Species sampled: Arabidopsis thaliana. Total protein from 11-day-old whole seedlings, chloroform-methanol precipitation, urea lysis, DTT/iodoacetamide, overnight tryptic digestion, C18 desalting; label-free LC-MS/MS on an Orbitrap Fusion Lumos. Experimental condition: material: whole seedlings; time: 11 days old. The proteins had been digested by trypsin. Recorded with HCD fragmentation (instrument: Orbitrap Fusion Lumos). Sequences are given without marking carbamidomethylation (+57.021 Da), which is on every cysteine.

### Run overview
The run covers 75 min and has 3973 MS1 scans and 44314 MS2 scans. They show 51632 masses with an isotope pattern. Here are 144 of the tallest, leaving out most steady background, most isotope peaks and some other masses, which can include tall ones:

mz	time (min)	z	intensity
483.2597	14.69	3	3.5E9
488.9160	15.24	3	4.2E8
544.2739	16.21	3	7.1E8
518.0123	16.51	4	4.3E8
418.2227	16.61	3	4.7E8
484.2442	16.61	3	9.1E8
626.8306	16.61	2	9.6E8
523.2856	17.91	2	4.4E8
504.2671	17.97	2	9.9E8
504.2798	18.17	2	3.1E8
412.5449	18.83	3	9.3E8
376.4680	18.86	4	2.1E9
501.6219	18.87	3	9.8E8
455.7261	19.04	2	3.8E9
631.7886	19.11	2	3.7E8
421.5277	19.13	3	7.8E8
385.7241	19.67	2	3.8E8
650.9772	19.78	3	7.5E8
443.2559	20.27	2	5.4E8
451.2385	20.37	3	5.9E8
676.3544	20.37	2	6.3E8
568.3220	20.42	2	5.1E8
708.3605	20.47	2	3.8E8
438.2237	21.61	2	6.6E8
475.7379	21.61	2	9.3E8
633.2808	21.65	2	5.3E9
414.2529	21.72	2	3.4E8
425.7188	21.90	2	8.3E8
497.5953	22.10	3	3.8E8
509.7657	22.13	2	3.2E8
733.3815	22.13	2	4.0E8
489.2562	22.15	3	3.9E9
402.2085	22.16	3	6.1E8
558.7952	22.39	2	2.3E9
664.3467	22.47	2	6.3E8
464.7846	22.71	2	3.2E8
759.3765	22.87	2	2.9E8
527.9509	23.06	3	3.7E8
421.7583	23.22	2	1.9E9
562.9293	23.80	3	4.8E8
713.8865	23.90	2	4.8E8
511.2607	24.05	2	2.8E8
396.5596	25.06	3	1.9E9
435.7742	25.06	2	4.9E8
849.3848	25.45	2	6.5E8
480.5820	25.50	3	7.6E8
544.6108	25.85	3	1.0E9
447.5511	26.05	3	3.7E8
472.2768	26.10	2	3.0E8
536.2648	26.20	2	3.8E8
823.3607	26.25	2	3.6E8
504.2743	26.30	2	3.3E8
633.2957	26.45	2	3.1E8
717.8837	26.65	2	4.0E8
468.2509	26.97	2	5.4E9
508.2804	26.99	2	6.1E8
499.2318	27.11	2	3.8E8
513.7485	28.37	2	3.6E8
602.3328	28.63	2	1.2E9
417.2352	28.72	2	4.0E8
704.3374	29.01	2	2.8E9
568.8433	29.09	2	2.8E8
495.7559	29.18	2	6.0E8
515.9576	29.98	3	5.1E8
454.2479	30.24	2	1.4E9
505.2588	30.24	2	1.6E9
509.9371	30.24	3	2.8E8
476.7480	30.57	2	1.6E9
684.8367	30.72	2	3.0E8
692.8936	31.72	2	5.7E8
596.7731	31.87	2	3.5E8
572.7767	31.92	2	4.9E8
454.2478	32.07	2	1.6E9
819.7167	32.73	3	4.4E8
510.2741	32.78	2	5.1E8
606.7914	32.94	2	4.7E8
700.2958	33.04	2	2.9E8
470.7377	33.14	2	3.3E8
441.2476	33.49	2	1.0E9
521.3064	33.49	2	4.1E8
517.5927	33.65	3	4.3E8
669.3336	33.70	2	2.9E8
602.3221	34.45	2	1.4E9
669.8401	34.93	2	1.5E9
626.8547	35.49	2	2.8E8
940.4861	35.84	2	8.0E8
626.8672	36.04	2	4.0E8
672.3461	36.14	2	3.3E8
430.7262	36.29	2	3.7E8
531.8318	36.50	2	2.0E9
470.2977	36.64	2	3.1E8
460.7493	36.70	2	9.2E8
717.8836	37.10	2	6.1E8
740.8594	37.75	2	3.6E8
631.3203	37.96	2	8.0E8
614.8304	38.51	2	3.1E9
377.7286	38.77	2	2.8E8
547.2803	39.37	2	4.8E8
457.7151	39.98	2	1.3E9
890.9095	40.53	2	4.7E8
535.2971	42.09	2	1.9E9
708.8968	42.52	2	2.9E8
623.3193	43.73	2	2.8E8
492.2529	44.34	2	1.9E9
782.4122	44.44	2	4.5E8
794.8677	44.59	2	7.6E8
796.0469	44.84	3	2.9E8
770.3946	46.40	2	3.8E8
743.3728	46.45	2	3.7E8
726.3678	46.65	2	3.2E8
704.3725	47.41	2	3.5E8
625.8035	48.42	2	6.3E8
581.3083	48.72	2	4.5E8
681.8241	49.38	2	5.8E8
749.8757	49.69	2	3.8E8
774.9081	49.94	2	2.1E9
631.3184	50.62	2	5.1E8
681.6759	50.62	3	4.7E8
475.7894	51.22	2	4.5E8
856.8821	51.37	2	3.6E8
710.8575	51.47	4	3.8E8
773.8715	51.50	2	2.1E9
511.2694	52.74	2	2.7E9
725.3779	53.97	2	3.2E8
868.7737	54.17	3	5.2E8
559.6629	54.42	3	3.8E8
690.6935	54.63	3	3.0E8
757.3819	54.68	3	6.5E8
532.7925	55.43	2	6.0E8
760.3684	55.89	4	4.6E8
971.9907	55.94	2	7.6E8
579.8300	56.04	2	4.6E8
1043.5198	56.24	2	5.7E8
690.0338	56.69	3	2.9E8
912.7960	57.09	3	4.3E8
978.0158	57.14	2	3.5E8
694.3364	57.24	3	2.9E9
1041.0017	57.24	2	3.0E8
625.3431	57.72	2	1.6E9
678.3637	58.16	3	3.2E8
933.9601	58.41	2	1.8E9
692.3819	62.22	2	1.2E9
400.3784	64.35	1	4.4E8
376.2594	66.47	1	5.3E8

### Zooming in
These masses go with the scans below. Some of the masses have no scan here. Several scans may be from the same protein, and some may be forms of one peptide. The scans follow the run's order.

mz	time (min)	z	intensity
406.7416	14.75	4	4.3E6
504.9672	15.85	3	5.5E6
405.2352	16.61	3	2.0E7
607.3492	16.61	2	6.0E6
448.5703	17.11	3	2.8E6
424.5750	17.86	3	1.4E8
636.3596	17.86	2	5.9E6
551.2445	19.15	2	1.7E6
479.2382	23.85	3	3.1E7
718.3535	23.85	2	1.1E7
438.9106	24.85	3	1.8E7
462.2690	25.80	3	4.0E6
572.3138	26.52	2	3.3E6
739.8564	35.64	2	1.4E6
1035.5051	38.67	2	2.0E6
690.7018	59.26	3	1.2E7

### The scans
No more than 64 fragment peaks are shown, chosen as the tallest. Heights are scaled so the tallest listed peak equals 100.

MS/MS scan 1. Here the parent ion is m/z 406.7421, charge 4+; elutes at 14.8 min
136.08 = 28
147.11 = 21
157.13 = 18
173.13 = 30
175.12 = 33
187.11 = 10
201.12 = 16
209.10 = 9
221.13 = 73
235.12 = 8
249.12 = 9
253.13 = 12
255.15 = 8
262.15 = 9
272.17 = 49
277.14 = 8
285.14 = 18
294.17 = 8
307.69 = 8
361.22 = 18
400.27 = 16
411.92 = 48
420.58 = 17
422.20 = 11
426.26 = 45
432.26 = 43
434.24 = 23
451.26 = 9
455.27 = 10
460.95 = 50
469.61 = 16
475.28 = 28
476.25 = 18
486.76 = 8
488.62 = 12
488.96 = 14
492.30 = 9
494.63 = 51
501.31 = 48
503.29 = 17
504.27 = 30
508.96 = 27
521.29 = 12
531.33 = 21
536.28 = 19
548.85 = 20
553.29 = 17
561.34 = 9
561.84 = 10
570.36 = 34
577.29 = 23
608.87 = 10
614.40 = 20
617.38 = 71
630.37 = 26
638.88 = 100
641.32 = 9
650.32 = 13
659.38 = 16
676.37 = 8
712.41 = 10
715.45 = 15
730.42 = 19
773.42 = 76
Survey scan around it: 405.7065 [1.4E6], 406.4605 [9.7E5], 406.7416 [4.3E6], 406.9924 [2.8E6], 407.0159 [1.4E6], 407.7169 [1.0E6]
Ions assigned:
* 173.13 = a(2)
* 175.12 = y(1)
* 201.12 = b(2)
* 255.15 = y(2)-NH3
* 272.17 = y(2)
* 400.27 = y(3)
* 426.26 = y(10)+++
* 475.28 = y(11)+++
* 492.30 = y(8)++
* 501.31 = y(4)
* 508.96 = y(12)+++
* 561.84 = y(9)-NH3++
* 570.36 = y(9)++
* 614.40 = y(5)
* 630.37 = y(10)-NH3++
* 638.88 = y(10)++
* 712.41 = y(11)++
* 715.45 = y(6)
Suggested sequence: VTFHRPK(+43.01)TLTKPR, probability 80%; else (+43.01)-VTFHRPKTLTKPR, probability 5%; else another sequence or form, probability 15%

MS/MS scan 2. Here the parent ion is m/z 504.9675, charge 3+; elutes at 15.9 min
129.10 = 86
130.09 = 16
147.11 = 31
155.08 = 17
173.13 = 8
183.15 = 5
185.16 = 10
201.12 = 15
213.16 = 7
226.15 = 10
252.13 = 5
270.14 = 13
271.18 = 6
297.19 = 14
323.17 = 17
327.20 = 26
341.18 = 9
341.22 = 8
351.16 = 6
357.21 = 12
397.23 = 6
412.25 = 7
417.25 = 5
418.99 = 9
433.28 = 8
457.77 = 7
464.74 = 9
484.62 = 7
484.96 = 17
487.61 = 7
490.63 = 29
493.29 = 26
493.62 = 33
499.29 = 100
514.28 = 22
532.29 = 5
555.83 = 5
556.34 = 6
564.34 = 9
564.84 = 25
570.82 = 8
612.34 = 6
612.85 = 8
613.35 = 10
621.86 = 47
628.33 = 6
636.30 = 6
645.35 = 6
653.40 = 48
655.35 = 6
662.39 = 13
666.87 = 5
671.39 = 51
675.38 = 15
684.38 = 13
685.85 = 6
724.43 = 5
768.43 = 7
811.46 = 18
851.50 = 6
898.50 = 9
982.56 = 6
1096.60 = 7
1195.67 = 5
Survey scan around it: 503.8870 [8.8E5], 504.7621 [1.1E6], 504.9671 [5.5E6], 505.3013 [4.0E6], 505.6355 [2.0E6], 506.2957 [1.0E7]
Ions assigned:
* 129.10 = y(1)-H2O
* 130.09 = y(1)-NH3
* 147.11 = y(1)
* 271.18 = b(2)
* 433.28 = y(4)
* 457.77 = y(8)++
* 499.29 = parent-NH3+++
* 555.83 = y(10)-H2O++
* 556.34 = y(10)-H2O++ isotope
* 564.84 = y(10)++
* 612.85 = y(11)-H2O++
* 613.35 = y(11)-NH3++
* 621.86 = y(11)++
* 628.33 = y(6)-NH3
* 645.35 = y(6)
* 662.39 = y(12)-H2O++
* 671.39 = y(12)++
* 675.38 = b(12)-NH3++
* 851.50 = b(7)-NH3
Suggested sequence: K(+43.01)VNTLIRPDGTKK, probability 70%; else (+43.01)-KVNTLIRPDGTKK, probability 15%

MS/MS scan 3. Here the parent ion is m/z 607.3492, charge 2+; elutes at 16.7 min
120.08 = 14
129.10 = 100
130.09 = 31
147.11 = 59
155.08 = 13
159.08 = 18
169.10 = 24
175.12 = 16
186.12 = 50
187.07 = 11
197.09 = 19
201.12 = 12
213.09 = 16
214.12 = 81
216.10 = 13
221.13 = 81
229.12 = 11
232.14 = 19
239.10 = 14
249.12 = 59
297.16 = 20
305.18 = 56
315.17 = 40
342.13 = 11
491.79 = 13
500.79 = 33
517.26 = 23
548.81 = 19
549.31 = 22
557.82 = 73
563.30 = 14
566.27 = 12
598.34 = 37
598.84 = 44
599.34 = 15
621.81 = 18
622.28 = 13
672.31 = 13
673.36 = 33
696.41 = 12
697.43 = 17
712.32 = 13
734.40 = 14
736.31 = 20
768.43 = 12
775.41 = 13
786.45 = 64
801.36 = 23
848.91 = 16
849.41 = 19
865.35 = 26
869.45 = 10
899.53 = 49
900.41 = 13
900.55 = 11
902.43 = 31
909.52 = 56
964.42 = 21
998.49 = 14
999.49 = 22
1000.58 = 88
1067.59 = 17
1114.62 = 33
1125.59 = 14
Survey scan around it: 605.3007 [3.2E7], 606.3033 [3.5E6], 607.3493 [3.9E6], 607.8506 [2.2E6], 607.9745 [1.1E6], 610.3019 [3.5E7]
Ions assigned:
* 129.10 = y(1)-H2O
* 130.09 = y(1)-NH3
* 147.11 = y(1)
* 159.08 = internal-GT
* 186.12 = a(2)
* 197.09 = b(2)-NH3
* 213.09 = internal-PD
* 214.12 = b(2)
* 216.10 = internal-NT
* 297.16 = b(3)-H2O
* 305.18 = y(3)
* 315.17 = b(3)
* 491.79 = y(9)-H2O++
* 500.79 = y(9)++
* 517.26 = y(5)
* 548.81 = y(10)-H2O++
* 549.31 = y(10)-NH3++
* 557.82 = y(10)++
* 598.34 = parent-H2O++
* 598.84 = parent-NH3++
* 673.36 = y(6)
* 697.43 = b(6)
* 768.43 = y(7)-H2O
* 786.45 = y(7)
* 899.53 = y(8)
* 909.52 = b(8)
* 1000.58 = y(9)
* 1067.59 = b(10)
* 1114.62 = y(10)
Suggested sequence: VNTLIRPDGTK, probability 99%

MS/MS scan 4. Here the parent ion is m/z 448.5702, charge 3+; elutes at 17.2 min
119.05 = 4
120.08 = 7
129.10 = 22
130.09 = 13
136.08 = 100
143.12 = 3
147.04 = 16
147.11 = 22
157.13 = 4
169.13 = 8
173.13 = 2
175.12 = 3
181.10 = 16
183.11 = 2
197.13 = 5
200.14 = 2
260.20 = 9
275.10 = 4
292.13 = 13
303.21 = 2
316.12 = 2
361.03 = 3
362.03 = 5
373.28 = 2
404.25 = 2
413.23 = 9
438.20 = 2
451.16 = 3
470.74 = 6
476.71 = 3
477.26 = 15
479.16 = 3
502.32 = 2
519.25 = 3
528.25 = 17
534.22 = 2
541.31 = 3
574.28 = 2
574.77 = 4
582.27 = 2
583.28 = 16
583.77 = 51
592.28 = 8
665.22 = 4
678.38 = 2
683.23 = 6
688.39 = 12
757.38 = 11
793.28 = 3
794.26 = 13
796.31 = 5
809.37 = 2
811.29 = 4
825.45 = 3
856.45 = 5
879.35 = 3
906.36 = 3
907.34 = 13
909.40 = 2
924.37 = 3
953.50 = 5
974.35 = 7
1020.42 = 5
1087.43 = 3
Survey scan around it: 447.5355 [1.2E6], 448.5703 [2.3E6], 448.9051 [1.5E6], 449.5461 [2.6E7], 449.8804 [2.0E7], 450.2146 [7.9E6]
Ions assigned:
* 129.10 = y(1)-H2O
* 130.09 = y(1)-NH3
* 136.08 = immonium Y
* 147.11 = y(1)
* 275.10 = b(2)-NH3
* 292.13 = b(2)
* 404.25 = y(4)
* 477.26 = y(9)++
* 541.31 = y(5)
* 757.38 = y(7)
* 856.45 = y(8)
* 953.50 = y(9)
Suggested sequence: YQVPVSEHGTVK, probability 99%
Likely interfering peptide: YQDDHGEEILK/3 at m/z 449.55, with y(2) 260.20, y(3) 373.28, y(4) 502.32, y(6) 688.39, y(7) 825.45, b(8) 974.35, b(9) 1087.43

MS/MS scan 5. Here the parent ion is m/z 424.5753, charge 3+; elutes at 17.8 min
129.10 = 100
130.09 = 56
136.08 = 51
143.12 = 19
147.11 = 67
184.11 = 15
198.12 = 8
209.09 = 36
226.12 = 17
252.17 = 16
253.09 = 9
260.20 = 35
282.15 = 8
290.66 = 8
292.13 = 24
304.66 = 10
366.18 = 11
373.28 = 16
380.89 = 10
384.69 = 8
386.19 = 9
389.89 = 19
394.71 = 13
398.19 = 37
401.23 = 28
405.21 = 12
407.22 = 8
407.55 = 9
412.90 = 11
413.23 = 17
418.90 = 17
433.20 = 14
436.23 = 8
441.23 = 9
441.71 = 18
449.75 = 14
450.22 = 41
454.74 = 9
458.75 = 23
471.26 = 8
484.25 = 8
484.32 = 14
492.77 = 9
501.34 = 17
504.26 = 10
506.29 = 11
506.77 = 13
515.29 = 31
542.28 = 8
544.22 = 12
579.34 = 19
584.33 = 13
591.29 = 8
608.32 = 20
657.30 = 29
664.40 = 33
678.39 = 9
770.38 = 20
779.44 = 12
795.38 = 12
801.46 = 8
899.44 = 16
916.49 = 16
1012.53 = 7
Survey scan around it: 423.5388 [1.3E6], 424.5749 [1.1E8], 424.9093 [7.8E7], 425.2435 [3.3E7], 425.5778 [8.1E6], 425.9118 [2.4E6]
Ions assigned:
* 129.10 = y(1)-H2O
* 130.09 = y(1)-NH3
* 136.08 = immonium Y
* 147.11 = y(1)
* 226.12 = b(2)-NH3
* 253.09 = internal-DH
* 260.20 = y(2)
* 292.13 = internal-YQ
* 304.66 = b(5)++
* 366.18 = internal-LDH
* 373.28 = y(3)
* 386.19 = b(6)++
* 401.23 = y(6)++
* 405.21 = internal-YQI
* 418.90 = parent-NH3+++
* 441.71 = b(7)-NH3++
* 449.75 = y(7)-H2O++
* 450.22 = b(7)++
* 458.75 = y(7)++
* 471.26 = b(4)
* 484.32 = y(4)-NH3
* 501.34 = y(4)
* 506.29 = y(8)-H2O++
* 515.29 = y(8)++
* 542.28 = internal-HYQI
* 544.22 = internal-DHYQ
* 579.34 = y(9)++
* 591.29 = b(5)-NH3
* 608.32 = b(5)
* 664.40 = y(5)
* 801.46 = y(6)
* 899.44 = b(7)
* 916.49 = y(7)
* 1012.53 = b(8)
Suggested sequence: NKLDHYQILK, probability 99%

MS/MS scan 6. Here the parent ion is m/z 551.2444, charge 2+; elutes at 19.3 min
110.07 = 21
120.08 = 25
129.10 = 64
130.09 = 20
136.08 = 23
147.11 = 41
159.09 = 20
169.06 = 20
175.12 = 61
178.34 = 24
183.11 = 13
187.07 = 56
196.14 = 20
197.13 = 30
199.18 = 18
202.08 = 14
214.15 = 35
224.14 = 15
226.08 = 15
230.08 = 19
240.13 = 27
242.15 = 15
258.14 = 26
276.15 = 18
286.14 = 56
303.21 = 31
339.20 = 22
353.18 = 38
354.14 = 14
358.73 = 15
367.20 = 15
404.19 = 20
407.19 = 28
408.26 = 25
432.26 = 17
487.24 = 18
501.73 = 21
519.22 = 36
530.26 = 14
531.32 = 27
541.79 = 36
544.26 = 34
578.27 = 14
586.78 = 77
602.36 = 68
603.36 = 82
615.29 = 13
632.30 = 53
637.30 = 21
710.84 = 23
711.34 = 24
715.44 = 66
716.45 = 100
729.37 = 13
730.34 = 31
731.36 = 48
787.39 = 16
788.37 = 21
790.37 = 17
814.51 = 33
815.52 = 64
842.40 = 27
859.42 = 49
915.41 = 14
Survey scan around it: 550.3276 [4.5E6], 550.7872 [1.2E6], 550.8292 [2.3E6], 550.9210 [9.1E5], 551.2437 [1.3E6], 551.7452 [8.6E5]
Ions assigned:
* 110.07 = immonium H
* 129.10 = y(1)-H2O
* 130.09 = y(1)-NH3
* 147.11 = y(1)
* 159.09 = immonium W
* 169.06 = b(2)-H2O
* 187.07 = b(2)
* 226.08 = b(3)-H2O
* 258.14 = y(2)-H2O
* 276.15 = y(2)
* 354.14 = b(4)-H2O
* 407.19 = y(3)
* 501.73 = y(8)++
* 544.26 = y(4)
* 730.34 = y(5)
* 915.41 = y(7)
Suggested sequence: (+42.01)-GSGQWHMEK, probability 99%

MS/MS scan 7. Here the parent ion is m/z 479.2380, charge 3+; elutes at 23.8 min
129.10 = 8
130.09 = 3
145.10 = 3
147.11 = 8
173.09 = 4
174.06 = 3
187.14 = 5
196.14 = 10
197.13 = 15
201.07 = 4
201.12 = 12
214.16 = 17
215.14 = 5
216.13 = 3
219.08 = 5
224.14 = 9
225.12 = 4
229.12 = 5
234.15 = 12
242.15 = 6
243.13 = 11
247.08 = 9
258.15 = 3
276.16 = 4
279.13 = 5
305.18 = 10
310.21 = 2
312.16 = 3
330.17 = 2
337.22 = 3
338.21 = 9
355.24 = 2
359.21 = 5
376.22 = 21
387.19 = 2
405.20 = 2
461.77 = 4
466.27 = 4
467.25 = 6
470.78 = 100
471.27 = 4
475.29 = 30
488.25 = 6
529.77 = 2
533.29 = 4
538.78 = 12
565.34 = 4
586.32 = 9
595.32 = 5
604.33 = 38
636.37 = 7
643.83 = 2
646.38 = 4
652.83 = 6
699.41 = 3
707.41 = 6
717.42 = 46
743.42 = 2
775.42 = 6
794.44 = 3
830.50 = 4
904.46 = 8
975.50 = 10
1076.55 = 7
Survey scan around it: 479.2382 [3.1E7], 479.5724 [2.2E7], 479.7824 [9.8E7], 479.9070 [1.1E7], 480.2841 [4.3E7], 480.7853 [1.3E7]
Ions assigned:
* 129.10 = y(1)-H2O
* 130.09 = y(1)-NH3
* 147.11 = y(1)
* 219.08 = a(2)
* 247.08 = b(2)
* 258.15 = y(2)-H2O
* 276.16 = y(2)
* 312.16 = internal-DLT-H2O
* 330.17 = internal-DLT
* 387.19 = y(3)-H2O
* 405.20 = y(3)
* 488.25 = y(8)++
* 529.77 = y(9)-H2O++
* 533.29 = y(4)
* 538.78 = y(9)++
* 586.32 = y(10)-H2O++
* 595.32 = y(10)++
* 643.83 = y(11)-H2O++
* 646.38 = y(5)
* 652.83 = y(11)++
* 775.42 = y(6)
* 904.46 = y(7)
* 975.50 = y(8)
* 1076.55 = y(9)
Suggested sequence: MDLTAEELKEEK, probability 99%
Likely interfering peptide: QLLEVAASK/2 at m/z 479.78, with y(2) 234.15, b(2) 242.15, y(3) 305.18, b(3) 355.24, y(4) 376.22, y(5) 475.29, y(6) 604.33, y(7) 717.42, y(8) 830.50

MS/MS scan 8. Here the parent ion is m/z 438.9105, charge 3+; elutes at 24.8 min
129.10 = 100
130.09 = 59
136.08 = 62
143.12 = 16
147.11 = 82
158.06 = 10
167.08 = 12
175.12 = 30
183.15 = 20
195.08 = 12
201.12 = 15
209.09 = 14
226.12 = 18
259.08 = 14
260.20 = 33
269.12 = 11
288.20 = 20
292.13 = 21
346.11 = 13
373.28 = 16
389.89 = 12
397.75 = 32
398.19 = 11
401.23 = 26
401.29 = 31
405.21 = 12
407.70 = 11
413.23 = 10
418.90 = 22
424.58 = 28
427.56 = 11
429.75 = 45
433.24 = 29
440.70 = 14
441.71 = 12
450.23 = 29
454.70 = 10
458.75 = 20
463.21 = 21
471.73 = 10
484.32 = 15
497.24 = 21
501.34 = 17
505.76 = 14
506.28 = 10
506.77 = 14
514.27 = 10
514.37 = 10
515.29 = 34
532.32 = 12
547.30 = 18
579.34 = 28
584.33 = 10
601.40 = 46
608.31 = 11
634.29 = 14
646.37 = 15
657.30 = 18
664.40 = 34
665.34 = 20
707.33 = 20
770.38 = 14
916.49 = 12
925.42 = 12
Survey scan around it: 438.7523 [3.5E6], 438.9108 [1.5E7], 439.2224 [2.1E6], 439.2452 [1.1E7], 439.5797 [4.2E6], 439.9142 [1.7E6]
Against scan 5, this peptide measures about 43.01 Da heavier. Recurring here: that scan's y(3), y(4), y(5), y(6)++, y(7), y(7)++, y(8)++ and y(9)++. Moved by the same mass, divided by the ion's charge: that scan's b(6)++ to 407.70, b(7)++ to 471.73.
Ions assigned:
* 129.10 = y(1)-H2O
* 130.09 = y(1)-NH3
* 136.08 = immonium Y
* 147.11 = y(1)
* 158.06 = b(1)
* 260.20 = y(2)
* 269.12 = b(2)-NH3
* 292.13 = internal-YQ
* 373.28 = y(3)
* 401.23 = y(6)++
* 405.21 = internal-YQI
* 407.70 = b(6)++
* 433.24 = parent-NH3+++
* 458.75 = y(7)++
* 463.21 = b(7)-NH3++
* 471.73 = b(7)++
* 484.32 = y(4)-NH3
* 497.24 = b(4)-NH3
* 501.34 = y(4)
* 506.77 = y(8)-NH3++
* 515.29 = y(8)++
* 579.34 = y(9)++
* 634.29 = b(5)-NH3
* 664.40 = y(5)
* 916.49 = y(7)
* 925.42 = b(7)-NH3
Suggested sequence: (+43.01)-NKLDHYQILK, probability 85%; else another sequence or form, probability 15%

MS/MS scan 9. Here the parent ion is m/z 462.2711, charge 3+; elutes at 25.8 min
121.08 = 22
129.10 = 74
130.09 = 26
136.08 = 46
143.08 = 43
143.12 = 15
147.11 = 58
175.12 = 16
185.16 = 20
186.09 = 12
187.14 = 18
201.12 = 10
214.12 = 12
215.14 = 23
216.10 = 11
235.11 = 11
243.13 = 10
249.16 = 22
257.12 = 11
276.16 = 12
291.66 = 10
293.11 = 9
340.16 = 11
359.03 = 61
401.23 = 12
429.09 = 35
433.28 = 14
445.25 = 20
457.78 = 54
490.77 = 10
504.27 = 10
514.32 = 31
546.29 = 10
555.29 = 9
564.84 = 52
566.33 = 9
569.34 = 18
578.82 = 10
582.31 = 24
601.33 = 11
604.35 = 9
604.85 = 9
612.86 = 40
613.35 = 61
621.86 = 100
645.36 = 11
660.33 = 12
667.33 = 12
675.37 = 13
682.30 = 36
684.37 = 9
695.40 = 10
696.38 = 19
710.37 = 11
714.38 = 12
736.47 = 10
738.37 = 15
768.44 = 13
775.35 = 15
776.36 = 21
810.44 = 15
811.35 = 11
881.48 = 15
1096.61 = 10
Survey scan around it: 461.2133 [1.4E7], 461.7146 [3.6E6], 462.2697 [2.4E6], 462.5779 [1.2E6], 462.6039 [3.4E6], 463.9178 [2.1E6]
Ions assigned:
* 129.10 = y(1)-H2O
* 130.09 = y(1)-NH3
* 143.08 = b(1)
* 147.11 = y(1)
* 257.12 = b(2)
* 340.16 = b(3)-H2O
* 401.23 = y(7)++
* 433.28 = y(4)
* 457.78 = y(8)++
* 514.32 = y(9)++
* 564.84 = y(10)++
* 566.33 = b(5)-H2O
* 612.86 = y(11)-H2O++
* 613.35 = y(11)-NH3++
* 621.86 = y(11)++
* 645.36 = y(6)
Suggested sequence: (+43.01)-VNTLIRPDGTKK, probability 90%

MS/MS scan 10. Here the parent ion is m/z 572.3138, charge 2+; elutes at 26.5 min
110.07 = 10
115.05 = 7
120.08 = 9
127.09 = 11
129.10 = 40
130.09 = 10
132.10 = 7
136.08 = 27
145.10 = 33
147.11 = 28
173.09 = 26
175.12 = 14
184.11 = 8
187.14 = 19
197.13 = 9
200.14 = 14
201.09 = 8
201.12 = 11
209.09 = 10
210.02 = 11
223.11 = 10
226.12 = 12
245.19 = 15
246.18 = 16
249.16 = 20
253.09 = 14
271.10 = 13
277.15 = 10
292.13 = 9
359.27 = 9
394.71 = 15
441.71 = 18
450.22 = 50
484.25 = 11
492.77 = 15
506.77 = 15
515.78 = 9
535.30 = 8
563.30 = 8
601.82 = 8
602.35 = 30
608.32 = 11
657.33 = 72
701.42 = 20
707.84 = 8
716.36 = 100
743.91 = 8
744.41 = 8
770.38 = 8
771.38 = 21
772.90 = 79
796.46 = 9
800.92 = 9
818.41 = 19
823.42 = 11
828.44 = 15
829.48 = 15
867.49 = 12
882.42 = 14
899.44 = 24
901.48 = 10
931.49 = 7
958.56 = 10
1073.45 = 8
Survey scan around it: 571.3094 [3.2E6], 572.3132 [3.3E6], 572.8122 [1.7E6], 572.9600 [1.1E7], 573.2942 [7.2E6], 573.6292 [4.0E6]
Against scan 5, the neutral mass is about 128.09 Da lighter. Recurring here: that scan's b(5), b(7) and b(7)++. Moved by the same mass, divided by the ion's charge: that scan's y(2) to 132.10 (y(1) here), y(3) to 245.19 (y(2) here), y(7)++ to 394.71 (y(6)++ here).
Ions assigned:
* 110.07 = immonium H
* 132.10 = y(1)
* 136.08 = immonium Y
* 226.12 = b(2)-NH3
* 245.19 = y(2)
* 394.71 = y(6)++
* 441.71 = b(7)-NH3++
* 450.22 = b(7)++
* 506.77 = b(8)++
* 608.32 = b(5)
* 770.38 = y(6)-H2O
* 771.38 = b(6)
* 882.42 = b(7)-NH3
* 899.44 = b(7)
* 901.48 = y(7)
Suggested sequence: NKLDHYQIL, probability 98%

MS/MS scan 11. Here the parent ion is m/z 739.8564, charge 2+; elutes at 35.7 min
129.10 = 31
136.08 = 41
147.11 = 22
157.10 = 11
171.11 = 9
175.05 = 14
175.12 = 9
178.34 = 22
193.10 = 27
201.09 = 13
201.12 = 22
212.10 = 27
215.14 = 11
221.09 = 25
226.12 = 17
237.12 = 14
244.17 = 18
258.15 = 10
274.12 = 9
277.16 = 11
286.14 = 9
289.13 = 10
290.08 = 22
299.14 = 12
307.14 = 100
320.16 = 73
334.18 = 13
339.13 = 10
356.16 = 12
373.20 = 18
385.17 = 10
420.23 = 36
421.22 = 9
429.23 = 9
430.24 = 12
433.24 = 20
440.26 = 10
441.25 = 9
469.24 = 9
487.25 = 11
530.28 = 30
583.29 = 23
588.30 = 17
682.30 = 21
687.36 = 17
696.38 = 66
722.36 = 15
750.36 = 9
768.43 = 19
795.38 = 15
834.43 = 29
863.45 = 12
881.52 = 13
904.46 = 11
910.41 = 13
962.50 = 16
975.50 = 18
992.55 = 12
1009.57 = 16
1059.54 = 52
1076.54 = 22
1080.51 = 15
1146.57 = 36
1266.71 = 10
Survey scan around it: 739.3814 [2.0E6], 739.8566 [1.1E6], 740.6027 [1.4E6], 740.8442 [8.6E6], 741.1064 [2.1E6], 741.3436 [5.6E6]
Ions assigned:
* 129.10 = y(1)-H2O
* 147.11 = y(1)
* 175.05 = b(1)
* 258.15 = y(2)-H2O
* 290.08 = b(2)
* 904.46 = y(7)
* 975.50 = y(8)
* 1076.54 = y(9)
Suggested sequence: (+43.01)-MDLTAEELKEEK, probability 35%; else another sequence or form, probability 65%

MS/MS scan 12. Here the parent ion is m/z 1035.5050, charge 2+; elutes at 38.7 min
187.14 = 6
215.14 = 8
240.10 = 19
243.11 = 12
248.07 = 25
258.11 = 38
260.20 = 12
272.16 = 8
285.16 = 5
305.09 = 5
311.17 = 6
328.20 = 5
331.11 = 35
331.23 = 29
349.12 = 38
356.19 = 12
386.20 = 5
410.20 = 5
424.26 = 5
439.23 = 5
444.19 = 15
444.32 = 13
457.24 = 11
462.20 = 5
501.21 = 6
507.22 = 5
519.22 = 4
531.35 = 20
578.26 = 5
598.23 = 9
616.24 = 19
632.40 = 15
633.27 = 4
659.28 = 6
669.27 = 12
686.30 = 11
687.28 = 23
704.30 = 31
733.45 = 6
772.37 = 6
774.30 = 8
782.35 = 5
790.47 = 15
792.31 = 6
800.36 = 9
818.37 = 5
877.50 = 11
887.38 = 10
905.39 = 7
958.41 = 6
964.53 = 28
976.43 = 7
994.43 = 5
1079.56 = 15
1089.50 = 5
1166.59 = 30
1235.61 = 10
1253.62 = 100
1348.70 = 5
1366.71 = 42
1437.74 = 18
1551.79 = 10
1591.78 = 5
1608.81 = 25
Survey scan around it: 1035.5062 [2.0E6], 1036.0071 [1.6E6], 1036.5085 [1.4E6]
Ions assigned:
* 187.14 = internal-TL-CO
* 215.14 = internal-TL
* 243.11 = internal-GNA
* 248.07 = b(2)
* 260.20 = y(2)
* 272.16 = internal-TLG
* 285.16 = internal-LGN
* 331.11 = b(3)-H2O
* 331.23 = y(3)
* 349.12 = b(3)
* 356.19 = internal-LGNA
* 386.20 = internal-TLGN
* 444.19 = b(4)-H2O
* 444.32 = y(4)
* 462.20 = b(4)
* 501.21 = b(5)-H2O
* 519.22 = b(5)
* 531.35 = y(5)
* 616.24 = b(6)-NH3
* 632.40 = y(6)
* 633.27 = b(6)
* 686.30 = b(7)-H2O
* 687.28 = b(7)-NH3
* 704.30 = b(7)
* 733.45 = y(7)
* 790.47 = y(8)
* 800.36 = b(8)-NH3
* 877.50 = y(9)
* 964.53 = y(10)
* 1079.56 = y(11)
* 1166.59 = y(12)
* 1235.61 = y(13)-H2O
* 1253.62 = y(13)
* 1348.70 = y(14)-H2O
* 1366.71 = y(14)
* 1437.74 = y(15)
* 1551.79 = y(16)
* 1591.78 = y(17)-NH3
* 1608.81 = y(17)
Suggested sequence: SCTLGNAISSDSSGTTSIALK, probability 99%

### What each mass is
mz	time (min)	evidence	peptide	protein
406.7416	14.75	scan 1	VTFHRPK(+43.01)TLTKPR (site uncertain)	RPL23AA
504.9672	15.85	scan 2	K(+43.01)VNTLIRPDGTKK (site uncertain)	RPL23AA (or a close relative)
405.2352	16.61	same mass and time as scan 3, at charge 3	VNTLIRPDGTK	RPL23AA (or a close relative)
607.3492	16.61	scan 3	VNTLIRPDGTK	RPL23AA (or a close relative)
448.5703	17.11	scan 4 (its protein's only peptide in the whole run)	YQVPVSEHGTVK	CSY1 (or a close relative) (rests on one peptide)
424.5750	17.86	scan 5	NKLDHYQILK	RPL23AA (or a close relative)
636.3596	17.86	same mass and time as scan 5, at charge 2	NKLDHYQILK	RPL23AA (or a close relative)
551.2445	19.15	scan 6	(+42.01)-GSGQWHMEK	G6PD5
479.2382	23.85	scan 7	MDLTAEELKEEK	MDH1 (or a close relative)
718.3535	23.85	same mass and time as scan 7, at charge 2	MDLTAEELKEEK	MDH1 (or a close relative)
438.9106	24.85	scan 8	(+43.01)-NKLDHYQILK	RPL23AA (or a close relative)
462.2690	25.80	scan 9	(+43.01)-VNTLIRPDGTKK	RPL23AA (or a close relative)
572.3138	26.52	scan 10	NKLDHYQIL	RPL23AA (or a close relative)
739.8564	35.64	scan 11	(+43.01)-MDLTAEELKEEK (only a guess)	MDH1 (or a close relative), if the peptide is right
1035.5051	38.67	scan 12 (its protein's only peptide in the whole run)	SCTLGNAISSDSSGTTSIALK	hypothetical protein (A0A178W4J6) (rests on one peptide)
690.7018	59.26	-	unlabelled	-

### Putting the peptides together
- Scans 1, 2, 3, 5, 8, 9 and 10: 6 peptides of Large ribosomal subunit protein uL23z (RPL23AA, Q8LD46). These scans cover residues 42-54, 67-76 and 121-133 of its 154 residues. 5 of the peptides could also come from a close relative.